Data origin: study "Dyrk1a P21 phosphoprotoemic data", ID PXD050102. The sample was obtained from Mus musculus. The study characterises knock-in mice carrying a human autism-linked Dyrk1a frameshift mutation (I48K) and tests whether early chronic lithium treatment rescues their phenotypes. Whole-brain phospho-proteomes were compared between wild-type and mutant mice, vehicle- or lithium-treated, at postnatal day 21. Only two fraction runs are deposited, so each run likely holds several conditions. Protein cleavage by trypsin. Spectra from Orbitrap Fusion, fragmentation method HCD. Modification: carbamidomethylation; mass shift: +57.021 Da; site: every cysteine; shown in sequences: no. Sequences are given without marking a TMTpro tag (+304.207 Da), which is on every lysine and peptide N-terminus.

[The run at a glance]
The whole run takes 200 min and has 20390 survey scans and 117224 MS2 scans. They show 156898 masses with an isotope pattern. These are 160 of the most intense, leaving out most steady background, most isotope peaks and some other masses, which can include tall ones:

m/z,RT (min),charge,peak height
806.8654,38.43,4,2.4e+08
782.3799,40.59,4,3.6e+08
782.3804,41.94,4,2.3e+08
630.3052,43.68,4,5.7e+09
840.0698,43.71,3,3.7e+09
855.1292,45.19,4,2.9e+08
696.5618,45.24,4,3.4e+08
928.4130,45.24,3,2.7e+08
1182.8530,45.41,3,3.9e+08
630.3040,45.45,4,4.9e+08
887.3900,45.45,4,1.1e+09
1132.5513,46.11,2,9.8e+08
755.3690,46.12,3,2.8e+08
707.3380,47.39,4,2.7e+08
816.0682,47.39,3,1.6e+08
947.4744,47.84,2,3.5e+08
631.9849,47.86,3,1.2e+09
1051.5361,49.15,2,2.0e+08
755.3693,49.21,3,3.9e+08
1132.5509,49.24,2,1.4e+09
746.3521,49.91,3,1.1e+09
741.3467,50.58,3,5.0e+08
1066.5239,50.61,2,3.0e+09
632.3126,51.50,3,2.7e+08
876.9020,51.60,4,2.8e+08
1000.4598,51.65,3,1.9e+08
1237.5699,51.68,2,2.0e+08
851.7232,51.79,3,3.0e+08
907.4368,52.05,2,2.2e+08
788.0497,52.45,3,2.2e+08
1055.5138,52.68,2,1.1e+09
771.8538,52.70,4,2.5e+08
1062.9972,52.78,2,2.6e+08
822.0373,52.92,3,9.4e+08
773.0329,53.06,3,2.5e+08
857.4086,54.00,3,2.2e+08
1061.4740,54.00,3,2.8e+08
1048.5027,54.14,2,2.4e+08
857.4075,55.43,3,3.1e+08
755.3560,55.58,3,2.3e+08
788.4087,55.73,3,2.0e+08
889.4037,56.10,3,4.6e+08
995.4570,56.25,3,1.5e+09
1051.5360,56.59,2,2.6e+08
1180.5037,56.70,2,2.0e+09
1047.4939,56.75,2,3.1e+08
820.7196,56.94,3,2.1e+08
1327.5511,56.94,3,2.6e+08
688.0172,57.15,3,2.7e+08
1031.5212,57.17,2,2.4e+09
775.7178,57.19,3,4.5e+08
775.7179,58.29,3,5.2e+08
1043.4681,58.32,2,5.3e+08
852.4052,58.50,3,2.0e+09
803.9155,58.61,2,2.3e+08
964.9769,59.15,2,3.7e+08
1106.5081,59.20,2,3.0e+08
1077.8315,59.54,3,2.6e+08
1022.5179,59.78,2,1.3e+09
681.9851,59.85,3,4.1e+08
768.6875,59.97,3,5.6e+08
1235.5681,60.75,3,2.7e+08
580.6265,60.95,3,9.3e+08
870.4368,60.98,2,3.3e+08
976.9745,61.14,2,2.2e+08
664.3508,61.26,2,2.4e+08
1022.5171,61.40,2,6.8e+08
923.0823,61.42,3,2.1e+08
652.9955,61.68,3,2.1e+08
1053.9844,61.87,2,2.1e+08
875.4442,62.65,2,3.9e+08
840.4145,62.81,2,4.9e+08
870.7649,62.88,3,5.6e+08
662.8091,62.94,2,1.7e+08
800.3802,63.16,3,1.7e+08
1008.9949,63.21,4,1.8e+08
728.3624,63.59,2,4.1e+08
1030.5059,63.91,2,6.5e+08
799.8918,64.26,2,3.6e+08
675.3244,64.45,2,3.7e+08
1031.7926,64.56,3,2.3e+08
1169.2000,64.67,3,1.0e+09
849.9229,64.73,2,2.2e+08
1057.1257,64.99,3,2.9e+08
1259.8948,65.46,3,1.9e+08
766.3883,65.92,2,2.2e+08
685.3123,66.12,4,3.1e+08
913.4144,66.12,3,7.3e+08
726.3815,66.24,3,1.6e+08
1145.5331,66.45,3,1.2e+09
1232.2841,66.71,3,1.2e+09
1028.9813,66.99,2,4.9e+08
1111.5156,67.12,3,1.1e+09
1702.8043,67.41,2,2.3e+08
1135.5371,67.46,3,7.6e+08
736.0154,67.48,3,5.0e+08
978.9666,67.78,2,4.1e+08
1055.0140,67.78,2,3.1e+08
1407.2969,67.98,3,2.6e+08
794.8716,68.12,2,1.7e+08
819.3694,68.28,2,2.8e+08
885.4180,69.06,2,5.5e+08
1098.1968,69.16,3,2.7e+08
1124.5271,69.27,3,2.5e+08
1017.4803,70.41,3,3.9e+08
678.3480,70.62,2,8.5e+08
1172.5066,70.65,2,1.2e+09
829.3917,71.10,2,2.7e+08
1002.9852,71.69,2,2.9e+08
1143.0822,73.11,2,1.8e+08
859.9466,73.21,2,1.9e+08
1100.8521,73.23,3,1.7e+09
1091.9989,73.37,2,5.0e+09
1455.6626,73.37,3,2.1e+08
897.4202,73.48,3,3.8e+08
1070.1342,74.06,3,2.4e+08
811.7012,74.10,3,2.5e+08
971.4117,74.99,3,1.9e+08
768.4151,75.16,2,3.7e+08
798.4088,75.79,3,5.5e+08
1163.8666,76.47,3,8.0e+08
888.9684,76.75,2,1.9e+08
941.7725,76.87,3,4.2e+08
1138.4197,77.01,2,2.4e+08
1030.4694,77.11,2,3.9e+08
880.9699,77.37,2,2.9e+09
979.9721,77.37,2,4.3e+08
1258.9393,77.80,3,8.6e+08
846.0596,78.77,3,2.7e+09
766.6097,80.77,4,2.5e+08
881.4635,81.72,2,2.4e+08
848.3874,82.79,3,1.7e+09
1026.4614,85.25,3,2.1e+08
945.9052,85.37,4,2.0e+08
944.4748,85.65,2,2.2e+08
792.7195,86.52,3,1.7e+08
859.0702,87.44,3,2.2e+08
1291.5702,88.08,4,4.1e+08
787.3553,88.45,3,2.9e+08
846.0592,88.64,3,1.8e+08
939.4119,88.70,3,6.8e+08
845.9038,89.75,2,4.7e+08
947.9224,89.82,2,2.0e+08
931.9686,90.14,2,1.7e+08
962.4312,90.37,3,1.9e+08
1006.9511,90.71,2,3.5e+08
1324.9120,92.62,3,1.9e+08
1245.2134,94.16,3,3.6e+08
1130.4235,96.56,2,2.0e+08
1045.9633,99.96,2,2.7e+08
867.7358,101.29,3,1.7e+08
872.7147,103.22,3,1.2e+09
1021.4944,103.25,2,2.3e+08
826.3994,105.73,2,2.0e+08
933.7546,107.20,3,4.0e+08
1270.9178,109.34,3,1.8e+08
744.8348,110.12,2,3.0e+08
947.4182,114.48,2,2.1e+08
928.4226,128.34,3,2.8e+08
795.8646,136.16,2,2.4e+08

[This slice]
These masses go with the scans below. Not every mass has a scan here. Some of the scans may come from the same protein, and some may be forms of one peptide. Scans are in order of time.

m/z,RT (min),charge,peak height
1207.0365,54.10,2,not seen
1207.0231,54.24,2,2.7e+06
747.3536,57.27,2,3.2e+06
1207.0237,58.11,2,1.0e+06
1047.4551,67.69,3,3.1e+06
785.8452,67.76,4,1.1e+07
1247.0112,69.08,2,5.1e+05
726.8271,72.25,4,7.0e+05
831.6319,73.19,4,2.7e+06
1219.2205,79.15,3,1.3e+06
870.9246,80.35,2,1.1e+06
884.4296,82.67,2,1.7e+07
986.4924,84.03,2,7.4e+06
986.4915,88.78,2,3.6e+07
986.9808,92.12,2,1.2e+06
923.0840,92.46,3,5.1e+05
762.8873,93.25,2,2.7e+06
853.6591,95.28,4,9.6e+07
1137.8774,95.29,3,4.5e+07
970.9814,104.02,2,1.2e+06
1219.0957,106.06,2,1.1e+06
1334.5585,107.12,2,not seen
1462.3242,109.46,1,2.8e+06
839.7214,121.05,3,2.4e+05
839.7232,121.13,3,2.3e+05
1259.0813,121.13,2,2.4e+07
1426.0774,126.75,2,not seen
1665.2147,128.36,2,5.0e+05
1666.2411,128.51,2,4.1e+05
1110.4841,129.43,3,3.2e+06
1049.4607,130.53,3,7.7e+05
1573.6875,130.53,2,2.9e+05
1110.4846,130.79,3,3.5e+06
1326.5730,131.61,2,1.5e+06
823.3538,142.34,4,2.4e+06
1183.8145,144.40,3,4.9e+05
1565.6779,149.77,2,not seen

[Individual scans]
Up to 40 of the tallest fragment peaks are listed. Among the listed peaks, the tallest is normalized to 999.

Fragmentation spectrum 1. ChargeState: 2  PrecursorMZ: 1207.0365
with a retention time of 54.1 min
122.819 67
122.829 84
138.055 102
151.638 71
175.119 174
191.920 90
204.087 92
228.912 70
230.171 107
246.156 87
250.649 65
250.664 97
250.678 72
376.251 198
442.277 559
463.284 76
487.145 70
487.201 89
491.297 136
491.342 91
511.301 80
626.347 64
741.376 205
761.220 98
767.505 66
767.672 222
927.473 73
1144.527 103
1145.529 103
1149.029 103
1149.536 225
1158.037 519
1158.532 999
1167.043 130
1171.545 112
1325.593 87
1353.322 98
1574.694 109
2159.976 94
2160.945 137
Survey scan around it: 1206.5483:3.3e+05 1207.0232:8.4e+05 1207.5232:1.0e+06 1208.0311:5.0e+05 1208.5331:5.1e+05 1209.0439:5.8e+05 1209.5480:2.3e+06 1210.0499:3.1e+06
Peak assignments: 175.12 (y(1) +R); 246.16 (y(2) +A); 442.28 (y(4) +PV); 376.25 (b(1) +A); 463.28 (b(2) +S); 626.35 (b(3) +Y); 741.38 (b(4) +D); 927.47 (b(6) +SV); 1171.55 (b(8) +ED); 511.30 (y(5)-H3PO4); 1144.53 (y(11)-H3PO4); 1574.69 (y(15)-H3PO4); 1158.04 (parent-H3PO4^2+); 1145.53 (y(11)-H3PO4 iso1); 1158.53 (parent-H3PO4^2+ iso1)
Match: ASYDSVEDSSESENS(+79.97)PVAR
Confidence: highly likely
Could also be: none found

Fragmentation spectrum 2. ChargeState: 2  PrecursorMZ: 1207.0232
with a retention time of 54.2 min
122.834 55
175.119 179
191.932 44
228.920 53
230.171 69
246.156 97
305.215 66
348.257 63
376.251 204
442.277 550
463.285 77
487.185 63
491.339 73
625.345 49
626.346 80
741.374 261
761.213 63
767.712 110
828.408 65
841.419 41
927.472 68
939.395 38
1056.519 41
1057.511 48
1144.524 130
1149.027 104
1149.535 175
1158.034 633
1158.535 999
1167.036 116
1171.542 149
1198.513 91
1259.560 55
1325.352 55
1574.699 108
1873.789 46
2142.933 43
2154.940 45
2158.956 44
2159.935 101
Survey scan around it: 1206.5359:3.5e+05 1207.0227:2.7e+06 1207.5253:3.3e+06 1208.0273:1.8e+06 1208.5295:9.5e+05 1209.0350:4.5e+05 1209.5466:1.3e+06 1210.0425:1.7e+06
Same precursor as scan 1 and at about the same time. Shared peaks include that scan's b(2), b(3), b(4), b(6), b(8), y(1), y(2) and y(4).
Peak assignments: 175.12 (y(1) +R); 246.16 (y(2) +A); 442.28 (y(4) +PV); 939.40 (y(8)); 376.25 (b(1) +A); 463.29 (b(2) +S); 626.35 (b(3) +Y); 741.37 (b(4) +D); 828.41 (b(5) +S); 927.47 (b(6) +V); 1056.52 (b(7) +E); 1171.54 (b(8) +D); 625.35 (y(6)-H3PO4); 841.42 (y(8)-H3PO4); 1144.52 (y(11)-H3PO4); 1259.56 (y(12)-H3PO4); 1574.70 (y(15)-H3PO4); 1873.79 (b(15)-H3PO4); 348.26 (a(1)); 1158.03 (parent-H3PO4^2+); 1198.51 (parent-NH3^2+); 305.22 (intact tag); 1158.54 (parent-H3PO4^2+ iso1)
Match: ASYDSVEDSSESENS(+79.97)PVAR
Confidence: almost certain
Could also be: none found

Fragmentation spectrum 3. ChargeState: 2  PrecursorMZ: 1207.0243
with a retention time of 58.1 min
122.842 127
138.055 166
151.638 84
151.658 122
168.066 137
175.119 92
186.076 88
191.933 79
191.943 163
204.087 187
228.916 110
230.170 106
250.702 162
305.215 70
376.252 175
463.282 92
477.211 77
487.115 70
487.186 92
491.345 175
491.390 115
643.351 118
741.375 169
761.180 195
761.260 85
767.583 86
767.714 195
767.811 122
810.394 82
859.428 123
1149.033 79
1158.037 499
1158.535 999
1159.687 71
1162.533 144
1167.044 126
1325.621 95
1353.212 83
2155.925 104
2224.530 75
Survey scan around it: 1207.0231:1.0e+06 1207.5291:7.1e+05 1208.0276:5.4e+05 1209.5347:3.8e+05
The same precursor as scan 2, but 4 min later. A modification may sit on another residue here, which would move the fragments between the two sites. The peaks in common include that scan's b(1), b(2), b(4) and y(1).
Peak assignments: 175.12 (y(1) +R); 643.35 (y(6)); 859.43 (y(8) +SE); 1162.53 (y(11) +SSE); 376.25 (b(1) +A); 463.28 (b(2) +S); 741.38 (b(4) +YD); 810.39 (b(5)-H3PO4); 1158.04 (parent-H3PO4^2+); 305.22 (intact tag); 1158.54 (parent-H3PO4^2+ iso1)
Match: ASYDS(+79.97)VEDSSESENSPVAR
Confidence: highly likely
Could also be: none found

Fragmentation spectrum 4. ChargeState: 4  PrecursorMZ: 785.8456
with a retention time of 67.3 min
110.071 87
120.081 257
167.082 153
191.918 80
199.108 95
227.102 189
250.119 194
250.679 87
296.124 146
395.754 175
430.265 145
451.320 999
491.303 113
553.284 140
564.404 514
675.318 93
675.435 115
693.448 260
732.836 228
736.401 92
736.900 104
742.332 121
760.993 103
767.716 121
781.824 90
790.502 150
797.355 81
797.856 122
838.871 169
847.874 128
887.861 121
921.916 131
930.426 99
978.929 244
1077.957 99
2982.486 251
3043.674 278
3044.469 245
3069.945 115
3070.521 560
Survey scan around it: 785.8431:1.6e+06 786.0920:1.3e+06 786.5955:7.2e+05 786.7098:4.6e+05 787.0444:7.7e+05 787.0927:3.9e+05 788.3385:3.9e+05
Peak assignments: 451.32 (y(1) +K); 564.40 (y(2) +L); 693.45 (y(3) +E); 790.50 (y(4) +P); 395.75 (y(4)^2+); 781.82 (b(9)^2+); 675.44 (y(3)-H2O); 430.27 (y(5)-H3PO4^2+); 838.87 (y(11)-NH3^2+); 553.28 (b(6)-H3PO4^2+); 675.32 (b(8)-H3PO4^2+); 732.84 (b(9)-H3PO4^2+); 797.36 (b(10)-H3PO4^2+); 847.87 (b(11)-H3PO4^2+); 887.86 (b(11)-H2O^2+); 978.93 (b(13)-H3PO4^2+); 199.11 (internal PE-CO); 227.10 (internal PE); 110.07 (immonium H); 120.08 (immonium F); 797.86 (b(10)-H3PO4^2+ iso1)
Match: RHS(+79.97)WHDEDDETFDES(+79.97)PELK
Confidence: almost certain
Could also be: none found

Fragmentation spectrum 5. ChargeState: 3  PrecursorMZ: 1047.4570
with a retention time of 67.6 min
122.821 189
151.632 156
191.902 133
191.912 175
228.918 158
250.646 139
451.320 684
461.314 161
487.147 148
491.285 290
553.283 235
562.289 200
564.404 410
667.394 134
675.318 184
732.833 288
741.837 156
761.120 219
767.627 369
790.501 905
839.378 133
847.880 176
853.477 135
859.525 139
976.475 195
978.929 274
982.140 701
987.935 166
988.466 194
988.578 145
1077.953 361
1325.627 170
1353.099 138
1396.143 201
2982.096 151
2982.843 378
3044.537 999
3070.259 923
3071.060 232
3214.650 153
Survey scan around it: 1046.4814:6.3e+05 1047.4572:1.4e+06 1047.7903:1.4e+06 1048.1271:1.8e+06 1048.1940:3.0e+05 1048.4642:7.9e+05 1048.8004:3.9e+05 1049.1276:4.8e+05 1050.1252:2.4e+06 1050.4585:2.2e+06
The same neutral mass as scan 4, in a different charge state and at about the same time. Recurring here: that scan's y(1), y(2) and y(4).
Peak assignments: 451.32 (y(1) +K); 564.40 (y(2) +L); 790.50 (y(4) +PE); 461.31 (b(1) +R); 859.53 (y(5)-H3PO4); 988.58 (y(6)-H3PO4); 667.39 (b(3)-H3PO4); 853.48 (b(4)-H3PO4); 553.28 (b(6)-H3PO4^2+); 675.32 (b(8)-H3PO4^2+); 732.83 (b(9)-H3PO4^2+); 847.88 (b(11)-H3PO4^2+); 978.93 (b(13)-H3PO4^2+)
Match: RHS(+79.97)WHDEDDETFDES(+79.97)PELK
Confidence: almost certain
Could also be: none found

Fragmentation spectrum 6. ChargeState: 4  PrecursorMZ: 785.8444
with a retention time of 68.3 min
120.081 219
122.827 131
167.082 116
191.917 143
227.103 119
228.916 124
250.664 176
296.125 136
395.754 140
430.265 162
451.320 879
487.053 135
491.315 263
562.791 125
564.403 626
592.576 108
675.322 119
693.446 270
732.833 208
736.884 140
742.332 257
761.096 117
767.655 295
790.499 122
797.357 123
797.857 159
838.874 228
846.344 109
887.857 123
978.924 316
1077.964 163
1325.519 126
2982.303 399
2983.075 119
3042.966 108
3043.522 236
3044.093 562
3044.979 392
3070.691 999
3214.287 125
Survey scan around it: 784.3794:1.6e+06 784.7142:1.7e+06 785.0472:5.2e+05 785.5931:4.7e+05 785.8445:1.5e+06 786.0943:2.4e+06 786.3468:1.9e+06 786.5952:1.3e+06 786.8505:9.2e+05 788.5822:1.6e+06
The same neutral mass as scan 5, at another charge. The peaks in common include scan 5's y(1), y(2) and y(4).
Peak assignments: 451.32 (y(1) +K); 564.40 (y(2) +L); 693.45 (y(3) +E); 790.50 (y(4) +P); 395.75 (y(4)^2+); 846.34 (b(10)^2+); 430.27 (y(5)-H3PO4^2+); 838.87 (y(11)-NH3^2+); 675.32 (b(8)-H3PO4^2+); 732.83 (b(9)-H3PO4^2+); 797.36 (b(10)-H3PO4^2+); 887.86 (b(11)-H2O^2+); 978.92 (b(13)-H3PO4^2+); 120.08 (immonium F); 797.86 (b(10)-H3PO4^2+ iso1)
Match: RHS(+79.97)WHDEDDETFDES(+79.97)PELK
Confidence: almost certain
Could also be: none found

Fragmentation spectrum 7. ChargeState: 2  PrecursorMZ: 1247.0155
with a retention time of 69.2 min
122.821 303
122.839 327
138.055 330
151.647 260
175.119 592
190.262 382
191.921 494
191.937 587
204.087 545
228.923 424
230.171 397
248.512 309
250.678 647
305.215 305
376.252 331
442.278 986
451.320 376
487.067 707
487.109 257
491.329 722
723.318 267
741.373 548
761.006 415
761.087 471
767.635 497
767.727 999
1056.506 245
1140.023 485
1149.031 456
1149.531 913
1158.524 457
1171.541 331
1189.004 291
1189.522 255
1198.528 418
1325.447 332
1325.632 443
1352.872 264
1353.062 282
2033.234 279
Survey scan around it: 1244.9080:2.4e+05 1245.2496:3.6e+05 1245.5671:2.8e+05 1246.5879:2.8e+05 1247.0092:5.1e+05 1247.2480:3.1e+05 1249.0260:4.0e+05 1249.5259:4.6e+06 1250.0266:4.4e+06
Peak assignments: 175.12 (y(1) +R); 442.28 (y(4) +PVA); 723.32 (y(6) +NS(+79.97)); 376.25 (b(1) +A); 741.37 (b(4) +SYD); 1056.51 (b(7) +SVE); 1171.54 (b(8) +D); 305.22 (intact tag)
Match: ASYDSVEDS(+79.97)SESENS(+79.97)PVAR
Confidence: about even
Could also be: ASYDSVEDSS(+79.97)ESENS(+79.97)PVAR [less likely]; ASYDSVEDSSES(+79.97)ENS(+79.97)PVAR [less likely]
These differ only in where the modification sits.

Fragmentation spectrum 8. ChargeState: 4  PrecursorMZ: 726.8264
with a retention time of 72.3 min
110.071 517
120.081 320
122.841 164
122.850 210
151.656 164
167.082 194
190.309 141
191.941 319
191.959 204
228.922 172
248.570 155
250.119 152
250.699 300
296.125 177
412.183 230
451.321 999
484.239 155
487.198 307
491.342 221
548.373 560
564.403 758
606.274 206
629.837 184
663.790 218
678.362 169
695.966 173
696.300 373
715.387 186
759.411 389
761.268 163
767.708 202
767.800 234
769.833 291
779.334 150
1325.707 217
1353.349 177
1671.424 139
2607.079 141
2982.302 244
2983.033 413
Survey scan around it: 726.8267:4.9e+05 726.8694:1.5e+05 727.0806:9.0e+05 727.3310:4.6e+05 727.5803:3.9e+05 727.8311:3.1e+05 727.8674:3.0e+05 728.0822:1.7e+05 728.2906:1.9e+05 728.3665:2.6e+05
Peak assignments: 451.32 (y(1) +K); 564.40 (y(2) +L); 715.39 (b(3) +HSW); 484.24 (b(5)^2+ +HD); 606.27 (b(7)^2+ +ED); 663.79 (b(8)^2+ +D); 769.83 (b(10)-H2O^2+); 110.07 (immonium H); 120.08 (immonium F)
Match: HSWHDEDDETFDES(+79.97)PELK
Confidence: about even
Could also be: HSWHDEDDET(+79.97)FDESPELK [about even]
These differ only in where the modification sits.

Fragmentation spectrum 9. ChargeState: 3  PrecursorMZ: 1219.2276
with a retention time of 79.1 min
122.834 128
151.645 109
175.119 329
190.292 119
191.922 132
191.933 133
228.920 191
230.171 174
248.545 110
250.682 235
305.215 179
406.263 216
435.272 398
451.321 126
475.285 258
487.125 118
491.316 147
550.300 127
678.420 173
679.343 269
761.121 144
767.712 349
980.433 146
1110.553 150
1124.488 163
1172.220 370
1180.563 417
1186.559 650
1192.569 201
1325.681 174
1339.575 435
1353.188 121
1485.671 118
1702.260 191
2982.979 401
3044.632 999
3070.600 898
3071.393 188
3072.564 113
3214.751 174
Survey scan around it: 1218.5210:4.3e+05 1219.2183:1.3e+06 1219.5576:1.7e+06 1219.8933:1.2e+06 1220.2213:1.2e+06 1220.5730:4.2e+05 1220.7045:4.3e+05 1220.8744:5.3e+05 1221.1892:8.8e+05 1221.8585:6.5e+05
Peak assignments: 175.12 (y(1) +R); 435.27 (y(3) +FI); 550.30 (y(4) +D); 679.34 (y(5) +E); 980.43 (y(8) +GED); 1124.49 (y(10) +GS); 1339.58 (y(12) +SQ); 1485.67 (y(24)^2+); 406.26 (b(1) +T); 475.29 (b(2)-H3PO4); 1186.56 (parent-H3PO4^3+); 305.22 (intact tag)
Match: TS(+79.97)IGSSSSEEYKQEDSQGSGEDEDFIR
Confidence: about even
Could also be: TSIGS(+79.97)SSSEEYKQEDSQGSGEDEDFIR [less likely]; TSIGSS(+79.97)SSEEYKQEDSQGSGEDEDFIR [less likely]; TSIGSSS(+79.97)SEEYKQEDSQGSGEDEDFIR [less likely]
These differ only in where the modification sits.

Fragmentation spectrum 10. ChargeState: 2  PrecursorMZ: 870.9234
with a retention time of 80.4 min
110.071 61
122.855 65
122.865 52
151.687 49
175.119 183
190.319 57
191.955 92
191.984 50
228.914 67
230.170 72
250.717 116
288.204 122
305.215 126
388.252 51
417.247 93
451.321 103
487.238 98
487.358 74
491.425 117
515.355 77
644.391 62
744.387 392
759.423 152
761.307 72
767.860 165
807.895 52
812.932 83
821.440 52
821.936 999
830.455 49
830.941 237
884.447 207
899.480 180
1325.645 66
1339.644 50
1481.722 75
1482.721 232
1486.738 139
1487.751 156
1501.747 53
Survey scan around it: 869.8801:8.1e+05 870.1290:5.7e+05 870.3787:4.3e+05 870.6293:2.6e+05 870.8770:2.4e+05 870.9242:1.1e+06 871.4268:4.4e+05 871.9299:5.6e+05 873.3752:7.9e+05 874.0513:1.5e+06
Peak assignments: 175.12 (y(1) +R); 288.20 (y(2) +L); 417.25 (y(3) +E); 744.39 (y(6) +PTE); 515.36 (b(2) +PI); 644.39 (b(3) +E); 759.42 (b(4) +D); 830.46 (b(5) +A); 884.45 (y(8)-H3PO4); 899.48 (b(6)-H3PO4); 487.36 (a(2)); 821.94 (parent-H3PO4^2+); 305.22 (intact tag)
Match: PIEDAS(+79.97)PTEELR
Confidence: almost certain
Could also be: none found

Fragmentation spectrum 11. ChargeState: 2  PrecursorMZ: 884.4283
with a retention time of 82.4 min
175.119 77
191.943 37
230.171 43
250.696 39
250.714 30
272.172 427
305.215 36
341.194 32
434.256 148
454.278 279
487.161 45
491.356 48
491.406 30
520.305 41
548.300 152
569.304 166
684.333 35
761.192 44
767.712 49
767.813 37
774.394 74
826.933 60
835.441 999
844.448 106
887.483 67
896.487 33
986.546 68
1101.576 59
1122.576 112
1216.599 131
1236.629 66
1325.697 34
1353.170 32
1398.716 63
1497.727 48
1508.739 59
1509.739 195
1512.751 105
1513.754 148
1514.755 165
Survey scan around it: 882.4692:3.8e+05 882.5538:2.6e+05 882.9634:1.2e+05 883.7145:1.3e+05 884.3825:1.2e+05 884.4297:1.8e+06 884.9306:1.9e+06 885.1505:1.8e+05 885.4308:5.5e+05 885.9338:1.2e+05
Peak assignments: 175.12 (y(1) +R); 272.17 (y(2) +P); 434.26 (b(1) +E); 548.30 (b(2) +N); 774.39 (b(4) +PE); 887.48 (b(5) +L); 986.55 (b(6) +V); 1101.58 (b(7) +D); 1216.60 (b(8) +D); 341.19 (y(3)-H3PO4); 454.28 (y(4)-H3PO4); 569.30 (y(5)-H3PO4); 684.33 (y(6)-H3PO4); 896.49 (y(8)-H3PO4); 1122.58 (y(10)-H3PO4); 1236.63 (y(11)-H3PO4); 1398.72 (b(10)-H3PO4); 520.31 (a(2)); 835.44 (parent-H3PO4^2+); 305.22 (intact tag)
Match: ENPELVDDLS(+79.97)PR
Confidence: almost certain
Could also be: none found

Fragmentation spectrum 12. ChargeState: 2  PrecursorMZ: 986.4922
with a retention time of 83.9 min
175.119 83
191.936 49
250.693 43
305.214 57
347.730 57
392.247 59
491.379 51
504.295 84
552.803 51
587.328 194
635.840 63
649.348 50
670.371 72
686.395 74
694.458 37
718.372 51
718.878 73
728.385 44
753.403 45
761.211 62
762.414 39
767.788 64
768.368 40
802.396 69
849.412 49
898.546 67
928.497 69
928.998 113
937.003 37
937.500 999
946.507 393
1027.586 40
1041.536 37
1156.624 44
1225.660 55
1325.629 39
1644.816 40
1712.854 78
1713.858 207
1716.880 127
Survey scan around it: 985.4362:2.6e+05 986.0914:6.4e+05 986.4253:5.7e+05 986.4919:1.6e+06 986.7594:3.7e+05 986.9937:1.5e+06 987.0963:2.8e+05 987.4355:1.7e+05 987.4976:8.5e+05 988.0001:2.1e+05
Peak assignments: 175.12 (y(1) +R); 587.33 (y(7)); 686.40 (y(8) +V); 898.55 (y(10) +LV); 1027.59 (y(11) +E); 1156.62 (y(12) +E); 392.25 (b(1) +S); 649.35 (b(3) +QE); 1225.66 (y(13)-H3PO4); 718.37 (b(4)-H3PO4); 937.50 (parent-H3PO4^2+); 305.21 (intact tag)
Match: SQES(+79.97)EELVVAGGGGLR
Confidence: almost certain
Could also be: none found

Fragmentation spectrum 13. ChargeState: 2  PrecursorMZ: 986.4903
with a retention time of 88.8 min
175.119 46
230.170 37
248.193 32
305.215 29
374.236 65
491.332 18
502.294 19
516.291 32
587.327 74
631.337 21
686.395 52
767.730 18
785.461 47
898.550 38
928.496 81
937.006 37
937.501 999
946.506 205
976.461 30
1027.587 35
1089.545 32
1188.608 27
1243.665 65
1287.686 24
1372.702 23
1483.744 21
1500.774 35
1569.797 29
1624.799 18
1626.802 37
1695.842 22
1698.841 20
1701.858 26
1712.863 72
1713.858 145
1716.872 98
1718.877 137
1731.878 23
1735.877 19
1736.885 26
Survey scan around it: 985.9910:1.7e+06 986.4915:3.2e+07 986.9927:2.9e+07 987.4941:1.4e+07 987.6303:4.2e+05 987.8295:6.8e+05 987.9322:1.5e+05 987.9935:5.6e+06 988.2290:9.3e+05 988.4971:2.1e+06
The same precursor as scan 12, but 5 min later. A modification may sit on another residue here, which would move the fragments between the two sites. Shared peaks include scan 12's y(1), y(7), y(8), y(10) and y(11).
Peak assignments: 175.12 (y(1) +R); 516.29 (y(6)); 587.33 (y(7) +A); 686.40 (y(8) +V); 785.46 (y(9) +V); 898.55 (y(10) +L); 1027.59 (y(11) +E); 1243.67 (y(13) +SE); 1372.70 (y(14) +E); 1500.77 (y(15) +Q); 1483.74 (y(15)-NH3); 502.29 (b(2)-H3PO4); 631.34 (b(3)-H3PO4); 976.46 (b(6)-H3PO4); 1089.55 (b(7)-H3PO4); 1188.61 (b(8)-H3PO4); 1287.69 (b(9)-H3PO4); 937.50 (parent-H3PO4^2+); 305.22 (intact tag)
Match: S(+79.97)QESEELVVAGGGGLR
Confidence: almost certain
Could also be: none found

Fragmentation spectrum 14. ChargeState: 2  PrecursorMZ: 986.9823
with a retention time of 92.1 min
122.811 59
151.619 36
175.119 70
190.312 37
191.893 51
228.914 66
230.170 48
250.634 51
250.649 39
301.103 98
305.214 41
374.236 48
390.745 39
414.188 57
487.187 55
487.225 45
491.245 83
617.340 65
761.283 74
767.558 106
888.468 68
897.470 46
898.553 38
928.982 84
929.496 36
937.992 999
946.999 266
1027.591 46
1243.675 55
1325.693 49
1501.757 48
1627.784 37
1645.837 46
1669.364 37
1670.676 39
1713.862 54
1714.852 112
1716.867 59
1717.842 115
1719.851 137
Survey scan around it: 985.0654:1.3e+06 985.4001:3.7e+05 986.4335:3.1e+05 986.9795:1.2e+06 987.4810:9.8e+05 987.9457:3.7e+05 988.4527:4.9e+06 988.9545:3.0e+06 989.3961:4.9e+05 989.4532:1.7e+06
Compared with scan 12, this peptide measures about 0.98 Da heavier. Recurring here: scan 12's y(1), y(10) and y(11).
Peak assignments: 175.12 (y(1) +R); 898.55 (y(10)); 1027.59 (y(11) +E); 1243.68 (y(13) +SE); 1501.76 (y(15) +Q(+0.98)E); 937.99 (parent-H3PO4^2+); 305.21 (intact tag)
Match: S(+79.97)Q(+0.98)ESEELVVAGGGGLR
Confidence: more likely than not
Could also be: S(+79.97)QESEELVVAGGGGLR at M+1 [less likely]
A deamidated peptide is hard to tell from a heavier isotope of the unmodified one.

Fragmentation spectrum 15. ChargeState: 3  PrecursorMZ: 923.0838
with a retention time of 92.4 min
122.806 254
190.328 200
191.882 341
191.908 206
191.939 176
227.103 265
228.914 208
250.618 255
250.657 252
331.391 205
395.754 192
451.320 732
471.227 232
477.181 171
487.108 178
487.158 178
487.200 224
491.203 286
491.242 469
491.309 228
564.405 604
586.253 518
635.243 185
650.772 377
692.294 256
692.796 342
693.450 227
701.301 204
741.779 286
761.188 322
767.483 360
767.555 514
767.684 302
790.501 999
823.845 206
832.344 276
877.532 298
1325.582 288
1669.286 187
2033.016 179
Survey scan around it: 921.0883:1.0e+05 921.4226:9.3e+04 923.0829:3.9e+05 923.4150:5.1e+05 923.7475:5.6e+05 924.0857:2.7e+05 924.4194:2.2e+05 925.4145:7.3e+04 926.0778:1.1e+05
Relative to scan 6, the neutral mass is about 373.12 Da lighter. Shared peaks include that scan's y(1), y(2), y(3), y(4) and y(4)^2+.
Peak assignments: 451.32 (y(1) +K); 564.41 (y(2) +L); 693.45 (y(3) +E); 790.50 (y(4) +P); 395.75 (y(4)^2+); 877.53 (y(5) +S); 635.24 (b(7)^2+); 471.23 (b(5)-H3PO4^2+); 586.25 (b(7)-H3PO4^2+); 650.77 (b(8)-H3PO4^2+); 701.30 (b(9)-H3PO4^2+); 832.34 (b(11)-H3PO4^2+)
Match: S(+79.97)WHDEDDETFDESPELK
Confidence: almost certain
Could also be: none found

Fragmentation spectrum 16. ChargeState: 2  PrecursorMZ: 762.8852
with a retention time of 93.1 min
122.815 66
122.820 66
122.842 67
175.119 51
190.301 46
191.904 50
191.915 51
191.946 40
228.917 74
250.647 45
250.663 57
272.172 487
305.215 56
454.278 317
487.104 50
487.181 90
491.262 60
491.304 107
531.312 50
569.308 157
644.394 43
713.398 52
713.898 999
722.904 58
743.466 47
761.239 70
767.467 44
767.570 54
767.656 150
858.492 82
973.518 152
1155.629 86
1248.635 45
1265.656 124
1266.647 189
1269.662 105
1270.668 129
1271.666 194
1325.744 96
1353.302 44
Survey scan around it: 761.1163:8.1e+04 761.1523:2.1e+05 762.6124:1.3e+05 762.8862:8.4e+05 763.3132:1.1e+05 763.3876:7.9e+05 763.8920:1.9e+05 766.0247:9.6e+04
Compared with scan 11, this peptide measures about 243.09 Da lighter. Shared peaks include scan 11's y(1) and y(2). Moved by the same mass: that scan's b(4) to 531.31 (b(2) here), b(5) to 644.39 (b(3) here), b(6) to 743.47 (b(4) here), b(7) to 858.49 (b(5) here), b(8) to 973.52 (b(6) here).
Peak assignments: 175.12 (y(1) +R); 272.17 (y(2) +P); 531.31 (b(2) +PE); 644.39 (b(3) +L); 743.47 (b(4) +V); 858.49 (b(5) +D); 973.52 (b(6) +D); 454.28 (y(4)-H3PO4); 569.31 (y(5)-H3PO4); 1155.63 (b(8)-H3PO4); 713.90 (parent-H3PO4^2+); 305.22 (intact tag)
Match: PELVDDLS(+79.97)PR
Confidence: almost certain
Could also be: none found

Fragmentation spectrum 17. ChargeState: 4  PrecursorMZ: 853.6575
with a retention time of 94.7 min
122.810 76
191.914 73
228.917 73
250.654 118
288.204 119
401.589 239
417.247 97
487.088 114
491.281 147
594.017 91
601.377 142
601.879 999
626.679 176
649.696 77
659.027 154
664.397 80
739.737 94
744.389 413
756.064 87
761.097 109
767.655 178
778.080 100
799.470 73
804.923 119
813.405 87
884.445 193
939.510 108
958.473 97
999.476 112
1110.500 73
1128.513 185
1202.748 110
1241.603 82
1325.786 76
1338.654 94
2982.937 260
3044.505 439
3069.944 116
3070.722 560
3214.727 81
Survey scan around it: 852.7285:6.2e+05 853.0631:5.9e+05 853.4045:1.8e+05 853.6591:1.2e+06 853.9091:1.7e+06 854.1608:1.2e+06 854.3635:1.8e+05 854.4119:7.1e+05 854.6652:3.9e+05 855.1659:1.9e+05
Relative to scan 10, this peptide measures about 1670.77 Da heavier. The peaks in common include scan 10's y(2), y(3) and y(6).
Peak assignments: 288.20 (y(2) +LR); 417.25 (y(3) +E); 744.39 (y(6) +PTE); 813.41 (y(7)-H3PO4); 884.45 (y(8)-H3PO4); 999.48 (y(9)-H3PO4); 1128.51 (y(10)-H3PO4); 1241.60 (y(11)-H3PO4); 1338.65 (y(12)-H3PO4); 1202.75 (b(5)-H3PO4); 601.88 (b(5)-H3PO4^2+); 799.47 (b(9)-H3PO4^2+); 939.51 (b(11)-H3PO4^2+)
Match: ERPKT(+79.97)PPSNLS(+79.97)PIEDAS(+79.97)PTEELR
Confidence: highly likely
Could also be: none found

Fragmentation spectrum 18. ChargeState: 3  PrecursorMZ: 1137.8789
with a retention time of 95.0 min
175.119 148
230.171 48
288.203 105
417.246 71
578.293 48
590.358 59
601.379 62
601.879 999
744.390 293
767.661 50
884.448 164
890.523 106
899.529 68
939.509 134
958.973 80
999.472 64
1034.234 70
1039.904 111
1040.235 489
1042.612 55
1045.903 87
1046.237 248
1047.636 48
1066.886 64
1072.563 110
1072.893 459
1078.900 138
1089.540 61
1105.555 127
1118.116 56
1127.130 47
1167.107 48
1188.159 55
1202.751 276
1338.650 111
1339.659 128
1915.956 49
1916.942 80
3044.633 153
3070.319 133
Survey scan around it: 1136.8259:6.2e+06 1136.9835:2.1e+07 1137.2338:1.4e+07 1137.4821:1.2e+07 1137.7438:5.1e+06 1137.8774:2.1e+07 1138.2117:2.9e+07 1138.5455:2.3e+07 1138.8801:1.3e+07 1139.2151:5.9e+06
The same neutral mass as scan 17, in a different charge state and at about the same time. Recurring here: that scan's y(2), y(3) and y(6).
Peak assignments: 175.12 (y(1) +R); 288.20 (y(2) +L); 417.25 (y(3) +E); 744.39 (y(6) +PTE); 590.36 (b(2) +ER); 884.45 (y(8)-H3PO4); 999.47 (y(9)-H3PO4); 1338.65 (y(12)-H3PO4); 1202.75 (b(5)-H3PO4); 601.88 (b(5)-H3PO4^2+); 939.51 (b(11)-H3PO4^2+); 1339.66 (y(12)-H3PO4 iso1)
Match: ERPKT(+79.97)PPSNLS(+79.97)PIEDAS(+79.97)PTEELR
Confidence: more likely than not
Could also be: ERPKT(+79.97)PPS(+79.97)NLSPIEDAS(+79.97)PTEELR [less likely]
These differ only in where the modification sits.

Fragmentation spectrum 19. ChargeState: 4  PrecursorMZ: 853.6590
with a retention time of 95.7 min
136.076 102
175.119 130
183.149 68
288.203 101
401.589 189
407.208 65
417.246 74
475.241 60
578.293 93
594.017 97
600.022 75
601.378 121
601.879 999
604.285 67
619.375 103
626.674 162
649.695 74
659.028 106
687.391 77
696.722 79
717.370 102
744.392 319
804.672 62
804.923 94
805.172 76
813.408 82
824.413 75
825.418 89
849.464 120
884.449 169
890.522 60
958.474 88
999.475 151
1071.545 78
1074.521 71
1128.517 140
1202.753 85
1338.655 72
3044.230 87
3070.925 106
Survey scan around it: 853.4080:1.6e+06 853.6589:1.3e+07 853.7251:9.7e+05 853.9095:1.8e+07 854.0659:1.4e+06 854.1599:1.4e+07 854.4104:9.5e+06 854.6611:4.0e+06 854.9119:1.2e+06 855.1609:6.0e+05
The same precursor as scan 17. Recurring here: scan 17's y(2), y(3) and y(6).
Peak assignments: 175.12 (y(1) +R); 288.20 (y(2) +L); 417.25 (y(3) +E); 744.39 (y(6) +PTE); 813.41 (y(7)-H3PO4); 407.21 (y(7)-H3PO4^2+); 884.45 (y(8)-H3PO4); 999.48 (y(9)-H3PO4); 1128.52 (y(10)-H3PO4); 1338.66 (y(12)-H3PO4); 1202.75 (b(5)-H3PO4); 601.88 (b(5)-H3PO4^2+)
Match: ERPKT(+79.97)PPSNLS(+79.97)PIEDAS(+79.97)PTEELR
Confidence: more likely than not
Could also be: ERPKT(+79.97)PPS(+79.97)NLSPIEDAS(+79.97)PTEELR [less likely]
These differ only in where the modification sits.

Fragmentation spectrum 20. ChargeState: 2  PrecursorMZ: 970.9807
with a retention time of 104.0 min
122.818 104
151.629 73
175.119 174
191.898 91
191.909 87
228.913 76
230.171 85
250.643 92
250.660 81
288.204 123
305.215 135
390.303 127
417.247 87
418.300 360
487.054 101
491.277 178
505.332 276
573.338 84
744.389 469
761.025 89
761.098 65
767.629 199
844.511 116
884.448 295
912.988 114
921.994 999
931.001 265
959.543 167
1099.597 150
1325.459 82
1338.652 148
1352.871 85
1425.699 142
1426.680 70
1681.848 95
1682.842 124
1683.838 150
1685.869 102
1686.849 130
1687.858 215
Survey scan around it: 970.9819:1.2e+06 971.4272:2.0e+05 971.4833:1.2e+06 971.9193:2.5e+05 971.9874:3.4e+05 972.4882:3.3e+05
Against scan 10, this peptide measures about 200.11 Da heavier. Shared peaks include that scan's y(1), y(2), y(3) and y(6). Moved by the same mass: scan 10's b(3) to 844.51 (b(5) here), b(4) to 959.54 (b(6) here).
Peak assignments: 175.12 (y(1) +R); 288.20 (y(2) +L); 417.25 (y(3) +E); 744.39 (y(6) +PTE); 418.30 (b(1) +L); 505.33 (b(2) +S); 844.51 (b(5) +PIE); 959.54 (b(6) +D); 884.45 (y(8)-H3PO4); 1338.65 (y(12)-H3PO4); 1425.70 (y(13)-H3PO4); 1099.60 (b(8)-H3PO4); 390.30 (a(1)); 921.99 (parent-H3PO4^2+); 305.22 (intact tag)
Match: LSPIEDAS(+79.97)PTEELR
Confidence: almost certain
Could also be: none found

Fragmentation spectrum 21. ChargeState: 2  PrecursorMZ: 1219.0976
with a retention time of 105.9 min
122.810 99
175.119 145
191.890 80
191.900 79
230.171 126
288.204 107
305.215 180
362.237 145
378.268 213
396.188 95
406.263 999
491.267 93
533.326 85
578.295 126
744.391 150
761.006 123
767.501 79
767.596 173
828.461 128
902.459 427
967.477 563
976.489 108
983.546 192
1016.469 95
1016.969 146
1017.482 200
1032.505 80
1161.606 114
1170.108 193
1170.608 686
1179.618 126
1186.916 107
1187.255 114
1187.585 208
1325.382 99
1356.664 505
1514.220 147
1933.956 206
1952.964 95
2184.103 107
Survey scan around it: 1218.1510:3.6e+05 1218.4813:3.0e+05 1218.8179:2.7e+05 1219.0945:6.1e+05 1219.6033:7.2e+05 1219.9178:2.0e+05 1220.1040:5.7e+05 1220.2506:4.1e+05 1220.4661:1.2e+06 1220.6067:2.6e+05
Against scan 20, this peptide measures about 496.23 Da heavier. The peaks in common include that scan's y(1), y(2) and y(6).
Peak assignments: 175.12 (y(1) +R); 288.20 (y(2) +L); 744.39 (y(6)); 902.46 (y(8) +AS); 1017.48 (y(9) +D); 1356.66 (y(12) +PIE); 1016.47 (y(18)^2+); 406.26 (b(1) +T); 1933.96 (y(18)-H3PO4); 967.48 (y(18)-H3PO4^2+); 983.55 (b(7)-H3PO4); 378.27 (a(1)); 1170.11 (parent-H3PO4^2+); 396.19 (internal PPSN); 305.22 (intact tag); 1016.97 (y(18)^2+ iso1)
Match: TPPSNLS(+79.97)PIEDASPTEELR
Confidence: about even
Could also be: TPPS(+79.97)NLSPIEDASPTEELR [less likely]
These differ only in where the modification sits.

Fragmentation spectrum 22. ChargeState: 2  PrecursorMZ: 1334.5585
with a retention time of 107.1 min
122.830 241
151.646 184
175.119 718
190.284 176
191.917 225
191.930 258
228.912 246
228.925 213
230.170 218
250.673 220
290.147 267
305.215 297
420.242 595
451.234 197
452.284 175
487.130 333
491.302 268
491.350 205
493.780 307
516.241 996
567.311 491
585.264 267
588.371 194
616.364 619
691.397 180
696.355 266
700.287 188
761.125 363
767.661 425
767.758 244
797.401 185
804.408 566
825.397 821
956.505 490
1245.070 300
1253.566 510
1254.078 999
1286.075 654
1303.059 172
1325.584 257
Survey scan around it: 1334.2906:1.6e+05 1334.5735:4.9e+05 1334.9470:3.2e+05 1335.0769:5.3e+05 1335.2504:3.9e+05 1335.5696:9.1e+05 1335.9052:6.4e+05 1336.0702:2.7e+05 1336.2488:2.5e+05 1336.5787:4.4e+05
Peak assignments: 175.12 (y(1) +R); 290.15 (y(2) +D); 516.24 (y(4) +PE); 452.28 (b(1) +F); 567.31 (b(2) +D); 696.36 (b(3) +E); 825.40 (b(4) +E); 585.26 (y(5)-H3PO4); 700.29 (y(6)-H3PO4); 797.40 (a(4)); 305.22 (intact tag)
Match: FDEEPELEM(+15.99)ESLTDS(+79.97)PEDR
Confidence: highly likely
Could also be: none found

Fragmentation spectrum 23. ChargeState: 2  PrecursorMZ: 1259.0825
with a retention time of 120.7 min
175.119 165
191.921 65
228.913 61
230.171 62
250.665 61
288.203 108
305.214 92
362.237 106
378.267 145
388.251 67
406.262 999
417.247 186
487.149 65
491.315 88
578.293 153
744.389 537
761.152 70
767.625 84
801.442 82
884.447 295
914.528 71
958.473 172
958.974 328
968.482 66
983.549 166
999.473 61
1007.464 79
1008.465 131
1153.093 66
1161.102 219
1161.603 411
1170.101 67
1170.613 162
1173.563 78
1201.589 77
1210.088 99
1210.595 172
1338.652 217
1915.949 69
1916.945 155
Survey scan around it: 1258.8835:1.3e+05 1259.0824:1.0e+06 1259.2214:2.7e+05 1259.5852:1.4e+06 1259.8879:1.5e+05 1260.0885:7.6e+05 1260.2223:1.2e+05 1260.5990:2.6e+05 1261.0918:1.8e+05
Against scan 20, this peptide measures about 576.20 Da heavier. The peaks in common include that scan's y(1), y(2), y(3) and y(6).
Peak assignments: 175.12 (y(1) +R); 288.20 (y(2) +L); 417.25 (y(3) +E); 744.39 (y(6) +PTE); 406.26 (b(1) +T); 801.44 (b(5)); 914.53 (b(6) +L); 884.45 (y(8)-H3PO4); 999.47 (y(9)-H3PO4); 1338.65 (y(12)-H3PO4); 1007.46 (y(18)-H3PO4^2+); 983.55 (b(7)-H3PO4); 378.27 (a(1)); 1210.09 (parent-H3PO4^2+); 305.21 (intact tag); 1210.60 (parent-H3PO4^2+ iso1)
Match: TPPSNLS(+79.97)PIEDAS(+79.97)PTEELR
Confidence: almost certain
Could also be: none found

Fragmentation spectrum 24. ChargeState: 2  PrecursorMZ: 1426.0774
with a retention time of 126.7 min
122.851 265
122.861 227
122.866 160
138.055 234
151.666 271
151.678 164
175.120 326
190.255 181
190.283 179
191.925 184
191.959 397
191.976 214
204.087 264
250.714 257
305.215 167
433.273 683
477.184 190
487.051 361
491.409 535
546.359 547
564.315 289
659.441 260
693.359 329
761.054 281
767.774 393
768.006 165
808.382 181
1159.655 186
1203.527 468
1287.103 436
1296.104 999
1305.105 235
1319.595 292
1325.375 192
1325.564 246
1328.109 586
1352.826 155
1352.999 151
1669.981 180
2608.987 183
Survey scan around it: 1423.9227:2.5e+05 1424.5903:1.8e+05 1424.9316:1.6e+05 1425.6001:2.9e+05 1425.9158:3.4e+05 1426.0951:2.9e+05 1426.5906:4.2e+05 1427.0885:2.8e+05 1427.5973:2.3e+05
Peak assignments: 175.12 (y(1) +R); 564.32 (y(4) +EFI); 693.36 (y(5) +E); 808.38 (y(6) +D); 433.27 (b(1) +Q); 546.36 (b(2) +I); 659.44 (b(3) +I); 305.22 (intact tag)
Match: QIIEM(+15.99)S(+79.97)ADEDASGS(+79.97)EDEEFIR
Confidence: about even
Could also be: QIIEM(+15.99)S(+79.97)ADEDAS(+79.97)GSEDEEFIR [less likely]; QIIEM(+15.99)SADEDAS(+79.97)GS(+79.97)EDEEFIR [less likely]
These differ only in where the modification sits.

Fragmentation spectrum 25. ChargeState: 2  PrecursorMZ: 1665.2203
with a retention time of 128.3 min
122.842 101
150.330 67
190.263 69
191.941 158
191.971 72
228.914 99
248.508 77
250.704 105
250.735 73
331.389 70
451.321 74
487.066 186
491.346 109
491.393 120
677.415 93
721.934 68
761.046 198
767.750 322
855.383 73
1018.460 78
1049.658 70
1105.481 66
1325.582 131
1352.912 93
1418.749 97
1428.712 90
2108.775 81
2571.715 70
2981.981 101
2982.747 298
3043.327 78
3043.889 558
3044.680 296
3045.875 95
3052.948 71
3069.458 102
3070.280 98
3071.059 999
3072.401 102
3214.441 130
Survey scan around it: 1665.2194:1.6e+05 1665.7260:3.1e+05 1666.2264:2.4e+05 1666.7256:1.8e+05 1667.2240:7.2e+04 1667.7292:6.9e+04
Peak assignments: 451.32 (y(1) +K); 677.42 (y(3) +PE); 855.38 (b(5)); 1018.46 (b(6) +Y); 1105.48 (b(7) +S); 1418.75 (y(10)-H3PO4)
Match: SSCSEYSPSIES(+79.97)DPEGFEIS(+79.97)PEK
Confidence: about even
Could also be: SSCSEYSPS(+79.97)IESDPEGFEIS(+79.97)PEK [about even]
These differ only in where the modification sits.

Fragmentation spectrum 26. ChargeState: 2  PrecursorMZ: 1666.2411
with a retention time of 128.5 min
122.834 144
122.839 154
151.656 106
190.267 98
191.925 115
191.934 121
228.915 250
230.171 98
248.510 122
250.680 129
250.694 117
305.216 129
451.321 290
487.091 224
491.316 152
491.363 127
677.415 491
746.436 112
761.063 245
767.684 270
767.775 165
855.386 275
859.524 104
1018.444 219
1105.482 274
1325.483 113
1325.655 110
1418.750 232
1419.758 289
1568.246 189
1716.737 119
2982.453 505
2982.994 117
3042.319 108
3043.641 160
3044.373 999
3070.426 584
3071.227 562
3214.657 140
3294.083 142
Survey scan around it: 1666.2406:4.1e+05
Peak assignments: 451.32 (y(1) +K); 677.42 (y(3) +PE); 855.39 (b(5)); 1018.44 (b(6) +Y); 1105.48 (b(7) +S); 746.44 (y(4)-H3PO4); 859.52 (y(5)-H3PO4); 1418.75 (y(10)-H3PO4); 305.22 (intact tag); 1419.76 (y(10)-H3PO4 iso1)
Match: SSCSEYSPS(+79.97)IESDPEGFEIS(+79.97)PEK at M+2
Confidence: about even
Could also be: SSCSEYSPSIES(+79.97)DPEGFEIS(+79.97)PEK at M+2 [about even]
These differ only in where the modification sits.

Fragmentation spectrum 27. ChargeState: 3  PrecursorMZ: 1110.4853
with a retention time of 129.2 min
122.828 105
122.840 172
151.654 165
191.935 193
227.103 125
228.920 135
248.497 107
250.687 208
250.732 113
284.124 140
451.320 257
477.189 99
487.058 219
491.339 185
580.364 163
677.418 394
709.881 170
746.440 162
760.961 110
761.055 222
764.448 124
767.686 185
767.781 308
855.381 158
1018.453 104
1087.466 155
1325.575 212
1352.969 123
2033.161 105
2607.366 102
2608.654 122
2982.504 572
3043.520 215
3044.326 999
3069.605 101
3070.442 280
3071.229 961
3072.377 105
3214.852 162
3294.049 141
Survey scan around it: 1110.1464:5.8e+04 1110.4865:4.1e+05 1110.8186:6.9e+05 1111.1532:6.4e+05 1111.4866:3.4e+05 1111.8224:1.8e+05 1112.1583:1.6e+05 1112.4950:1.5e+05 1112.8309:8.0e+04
Peak assignments: 451.32 (y(1) +K); 580.36 (y(2) +E); 677.42 (y(3) +P); 855.38 (b(5)); 1018.45 (b(6) +Y); 746.44 (y(4)-H3PO4); 709.88 (y(10)-H3PO4^2+); 1087.47 (b(7)-H3PO4)
Match: SSCSEYS(+79.97)PSIESDPEGFEIS(+79.97)PEK
Confidence: more likely than not
Could also be: SSCSEYS(+79.97)PSIES(+79.97)DPEGFEISPEK [less likely]
These differ only in where the modification sits.

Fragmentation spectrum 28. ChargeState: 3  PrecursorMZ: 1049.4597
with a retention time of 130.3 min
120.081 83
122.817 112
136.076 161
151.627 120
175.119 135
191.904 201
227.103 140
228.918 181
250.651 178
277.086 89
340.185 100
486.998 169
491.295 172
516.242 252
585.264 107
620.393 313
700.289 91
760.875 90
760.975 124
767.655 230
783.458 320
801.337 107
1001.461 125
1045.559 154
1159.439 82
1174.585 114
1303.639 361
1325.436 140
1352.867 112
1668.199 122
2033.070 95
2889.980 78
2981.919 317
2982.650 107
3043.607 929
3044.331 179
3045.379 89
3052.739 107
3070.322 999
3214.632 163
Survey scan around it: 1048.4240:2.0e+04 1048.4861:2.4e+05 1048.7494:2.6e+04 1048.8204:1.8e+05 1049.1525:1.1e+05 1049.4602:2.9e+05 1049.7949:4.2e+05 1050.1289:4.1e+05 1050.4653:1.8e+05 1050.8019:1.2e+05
Compared with scan 22, this peptide measures about 478.25 Da heavier. Recurring here: scan 22's y(1) and y(4). Shifted by that mass: scan 22's b(2) to 1045.56 (b(6) here), b(3) to 1174.59 (b(7) here), b(4) to 1303.64 (b(8) here).
Peak assignments: 175.12 (y(1) +R); 516.24 (y(4) +PED); 620.39 (b(3) +TTL); 783.46 (b(4) +Y); 1045.56 (b(6) +FD); 1174.59 (b(7) +E); 1303.64 (b(8) +E); 585.26 (y(5)-H3PO4); 700.29 (y(6)-H3PO4); 801.34 (y(7)-H3PO4); 1001.46 (y(9)-H3PO4); 340.19 (internal PEL); 120.08 (immonium F); 136.08 (immonium Y)
Match: TTLYFDEEPELEM(+15.99)ESLTDS(+79.97)PEDR
Confidence: almost certain
Could also be: none found

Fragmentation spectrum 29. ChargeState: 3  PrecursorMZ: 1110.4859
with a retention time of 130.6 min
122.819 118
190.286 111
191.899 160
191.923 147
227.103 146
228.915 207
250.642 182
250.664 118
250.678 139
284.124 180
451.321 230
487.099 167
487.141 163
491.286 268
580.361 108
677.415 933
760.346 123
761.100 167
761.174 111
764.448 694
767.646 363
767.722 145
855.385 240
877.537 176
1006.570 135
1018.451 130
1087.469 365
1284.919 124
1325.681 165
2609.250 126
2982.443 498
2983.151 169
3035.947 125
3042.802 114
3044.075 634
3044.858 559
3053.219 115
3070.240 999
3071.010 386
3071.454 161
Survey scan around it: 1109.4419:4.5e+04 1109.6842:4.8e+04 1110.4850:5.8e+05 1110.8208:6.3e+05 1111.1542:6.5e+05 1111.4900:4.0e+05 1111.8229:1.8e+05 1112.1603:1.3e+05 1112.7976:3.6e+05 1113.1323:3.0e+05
Peak assignments: 451.32 (y(1) +K); 580.36 (y(2) +E); 677.42 (y(3) +P); 764.45 (y(4) +S); 877.54 (y(5) +I); 1006.57 (y(6) +E); 855.39 (b(5)); 1018.45 (b(6) +Y); 1087.47 (b(7)-H3PO4); 284.12 (internal PEG)
Match: SSCSEYS(+79.97)PSIES(+79.97)DPEGFEISPEK
Confidence: about even
Could also be: SSCSEYS(+79.97)PS(+79.97)IESDPEGFEISPEK [about even]
These differ only in where the modification sits.

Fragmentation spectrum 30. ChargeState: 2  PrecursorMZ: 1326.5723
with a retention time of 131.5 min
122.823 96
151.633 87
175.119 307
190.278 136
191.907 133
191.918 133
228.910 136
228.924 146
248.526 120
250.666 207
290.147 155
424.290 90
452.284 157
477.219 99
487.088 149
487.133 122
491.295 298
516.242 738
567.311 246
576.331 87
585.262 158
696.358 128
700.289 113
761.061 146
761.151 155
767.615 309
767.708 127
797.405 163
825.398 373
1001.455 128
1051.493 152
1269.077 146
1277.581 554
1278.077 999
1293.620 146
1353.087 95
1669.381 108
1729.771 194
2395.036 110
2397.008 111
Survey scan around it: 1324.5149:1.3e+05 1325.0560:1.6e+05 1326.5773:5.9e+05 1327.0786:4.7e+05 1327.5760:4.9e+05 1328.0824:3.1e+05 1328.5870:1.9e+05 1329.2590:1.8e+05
Compared with scan 22, the neutral mass is about 15.97 Da lighter. The peaks in common include that scan's b(1), b(2), b(3), b(4), y(1), y(2) and y(4).
Peak assignments: 175.12 (y(1) +R); 290.15 (y(2) +D); 516.24 (y(4) +PE); 452.28 (b(1) +F); 567.31 (b(2) +D); 696.36 (b(3) +E); 825.40 (b(4) +E); 1051.49 (b(6) +PE); 1293.62 (b(8) +LE); 585.26 (y(5)-H3PO4); 700.29 (y(6)-H3PO4); 1001.46 (y(9)-H3PO4); 1729.77 (y(15)-H3PO4); 424.29 (a(1)); 797.41 (a(4)); 1277.58 (parent-H3PO4^2+); 1278.08 (parent-H3PO4^2+ iso1)
Match: FDEEPELEMESLTDS(+79.97)PEDR
Confidence: almost certain
Could also be: none found

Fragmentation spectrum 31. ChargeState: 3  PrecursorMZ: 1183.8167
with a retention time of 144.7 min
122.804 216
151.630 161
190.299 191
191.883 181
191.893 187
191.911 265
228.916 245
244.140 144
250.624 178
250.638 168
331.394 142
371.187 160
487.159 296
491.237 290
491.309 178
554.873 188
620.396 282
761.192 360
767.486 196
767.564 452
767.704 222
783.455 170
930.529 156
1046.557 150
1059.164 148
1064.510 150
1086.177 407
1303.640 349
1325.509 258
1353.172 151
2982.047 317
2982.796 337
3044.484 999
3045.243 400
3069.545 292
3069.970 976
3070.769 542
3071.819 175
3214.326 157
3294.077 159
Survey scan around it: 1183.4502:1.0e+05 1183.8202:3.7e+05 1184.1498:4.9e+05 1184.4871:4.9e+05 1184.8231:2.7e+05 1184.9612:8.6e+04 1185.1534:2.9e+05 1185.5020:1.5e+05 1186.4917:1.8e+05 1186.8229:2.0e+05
Compared with scan 28, the neutral mass is about 403.07 Da heavier. Shared peaks include scan 28's b(3), b(4) and b(8).
Peak assignments: 620.40 (b(3) +TTL); 783.46 (b(4) +Y); 930.53 (b(5) +F); 1303.64 (b(8) +DEE); 244.14 (y(2)-H3PO4); 371.19 (y(6)-H3PO4^2+)
Match: TTLYFDEEPELEM(+15.99)ES(+79.97)LTDS(+79.97)PEDRS(+79.97)R
Confidence: about even
Could also be: TTLYFDEEPELEM(+15.99)ESLT(+79.97)DS(+79.97)PEDRS(+79.97)R [less likely]; TTLYFDEEPELEM(+15.99)ES(+79.97)LT(+79.97)DSPEDRS(+79.97)R [less likely]
These differ only in where the modification sits.

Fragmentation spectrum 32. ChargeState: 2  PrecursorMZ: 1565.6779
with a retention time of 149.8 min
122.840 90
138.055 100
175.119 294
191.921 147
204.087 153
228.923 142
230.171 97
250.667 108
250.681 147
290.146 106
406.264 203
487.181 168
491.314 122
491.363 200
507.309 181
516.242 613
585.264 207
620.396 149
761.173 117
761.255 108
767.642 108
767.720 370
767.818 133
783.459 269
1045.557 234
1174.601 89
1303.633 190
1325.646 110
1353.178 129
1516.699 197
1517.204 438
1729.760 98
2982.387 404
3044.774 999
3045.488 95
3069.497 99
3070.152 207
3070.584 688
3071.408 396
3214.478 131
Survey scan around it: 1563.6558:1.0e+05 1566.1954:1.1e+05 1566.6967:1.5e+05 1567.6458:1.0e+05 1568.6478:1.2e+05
Compared with scan 28, the neutral mass is about 16.02 Da lighter. Shared peaks include that scan's b(3), b(4), b(6), b(7), b(8), y(1) and y(4).
Peak assignments: 175.12 (y(1) +R); 290.15 (y(2) +D); 516.24 (y(4) +PE); 406.26 (b(1) +T); 507.31 (b(2) +T); 620.40 (b(3) +L); 783.46 (b(4) +Y); 1045.56 (b(6) +FD); 1174.60 (b(7) +E); 1303.63 (b(8) +E); 585.26 (y(5)-H3PO4); 1729.76 (y(15)-H3PO4); 1516.70 (parent-H3PO4^2+); 1517.20 (parent-H3PO4^2+ iso1)
Match: TTLYFDEEPELEMESLTDS(+79.97)PEDR
Confidence: almost certain
Could also be: none found

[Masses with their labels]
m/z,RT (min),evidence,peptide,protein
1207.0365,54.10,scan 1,ASYDSVEDSSESENS(+79.97)PVAR,Pclo
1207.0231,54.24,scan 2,ASYDSVEDSSESENS(+79.97)PVAR,Pclo
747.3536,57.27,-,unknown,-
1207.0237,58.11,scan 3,ASYDS(+79.97)VEDSSESENSPVAR,Pclo
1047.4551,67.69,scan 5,RHS(+79.97)WHDEDDETFDES(+79.97)PELK,Pclo
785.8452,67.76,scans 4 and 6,RHS(+79.97)WHDEDDETFDES(+79.97)PELK,Pclo
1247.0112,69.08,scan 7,ASYDSVEDS(+79.97)SESENS(+79.97)PVAR (site uncertain),Pclo
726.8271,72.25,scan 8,HSWHDEDDETFDES(+79.97)PELK (site uncertain),Pclo
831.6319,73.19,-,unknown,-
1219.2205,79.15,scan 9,TS(+79.97)IGSSSSEEYKQEDSQGSGEDEDFIR (site uncertain),Pclo
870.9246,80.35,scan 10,PIEDAS(+79.97)PTEELR,Pclo (or a close relative)
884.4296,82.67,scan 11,ENPELVDDLS(+79.97)PR,Pclo
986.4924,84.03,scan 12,SQES(+79.97)EELVVAGGGGLR,Pclo
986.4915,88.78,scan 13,S(+79.97)QESEELVVAGGGGLR,Pclo
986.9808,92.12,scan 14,S(+79.97)Q(+0.98)ESEELVVAGGGGLR (uncertain),Pclo
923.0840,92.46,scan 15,S(+79.97)WHDEDDETFDESPELK,Pclo
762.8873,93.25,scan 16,PELVDDLS(+79.97)PR,Pclo
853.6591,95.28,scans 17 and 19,ERPKT(+79.97)PPSNLS(+79.97)PIEDAS(+79.97)PTEELR,Pclo
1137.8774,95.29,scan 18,ERPKT(+79.97)PPSNLS(+79.97)PIEDAS(+79.97)PTEELR (site uncertain),Pclo
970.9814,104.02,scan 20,LSPIEDAS(+79.97)PTEELR,Pclo (or a close relative)
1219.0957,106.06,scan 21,TPPSNLS(+79.97)PIEDASPTEELR (site uncertain),Pclo (or a close relative)
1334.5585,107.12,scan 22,FDEEPELEM(+15.99)ESLTDS(+79.97)PEDR,Pclo
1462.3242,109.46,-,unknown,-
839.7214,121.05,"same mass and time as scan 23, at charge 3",TPPSNLS(+79.97)PIEDAS(+79.97)PTEELR,Pclo (or a close relative)
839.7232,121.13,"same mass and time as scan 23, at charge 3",TPPSNLS(+79.97)PIEDAS(+79.97)PTEELR,Pclo (or a close relative)
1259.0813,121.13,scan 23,TPPSNLS(+79.97)PIEDAS(+79.97)PTEELR,Pclo (or a close relative)
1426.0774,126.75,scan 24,QIIEM(+15.99)S(+79.97)ADEDASGS(+79.97)EDEEFIR (site uncertain),Pclo
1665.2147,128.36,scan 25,SSCSEYSPSIES(+79.97)DPEGFEIS(+79.97)PEK (site uncertain),Pclo
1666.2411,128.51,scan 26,SSCSEYSPS(+79.97)IESDPEGFEIS(+79.97)PEK at M+2 (site uncertain),Pclo
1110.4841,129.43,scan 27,SSCSEYS(+79.97)PSIESDPEGFEIS(+79.97)PEK (uncertain),"Pclo, if the peptide is right"
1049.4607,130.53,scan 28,TTLYFDEEPELEM(+15.99)ESLTDS(+79.97)PEDR,Pclo
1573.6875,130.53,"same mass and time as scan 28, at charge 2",TTLYFDEEPELEM(+15.99)ESLTDS(+79.97)PEDR,Pclo
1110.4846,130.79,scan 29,SSCSEYS(+79.97)PSIES(+79.97)DPEGFEISPEK (site uncertain),Pclo
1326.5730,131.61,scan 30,FDEEPELEMESLTDS(+79.97)PEDR,Pclo
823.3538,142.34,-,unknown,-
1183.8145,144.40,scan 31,TTLYFDEEPELEM(+15.99)ES(+79.97)LTDS(+79.97)PEDRS(+79.97)R (site uncertain),Pclo
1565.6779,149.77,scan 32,TTLYFDEEPELEMESLTDS(+79.97)PEDR,Pclo

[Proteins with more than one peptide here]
- Scans 1, 2, 3, 4, 5, 6, 7, 8, 9, 10, 11, 12, 13, 14, 15, 16, 17, 18, 19, 20, 21, 22, 23, 24, 25, 26, 28, 29, 30, 31 and 32: 17 peptides of Protein piccolo (Pclo, Q9QYX7). These scans cover residues 1430-1441, 1443-1461, 1466-1492, 1494-1514, 1561-1579, 1585-1600, 1624-1648, 1756-1778 and 1789-1811 of its 5068 residues. 3 of the peptides could also come from a close relative. Scan 27 may belong here too.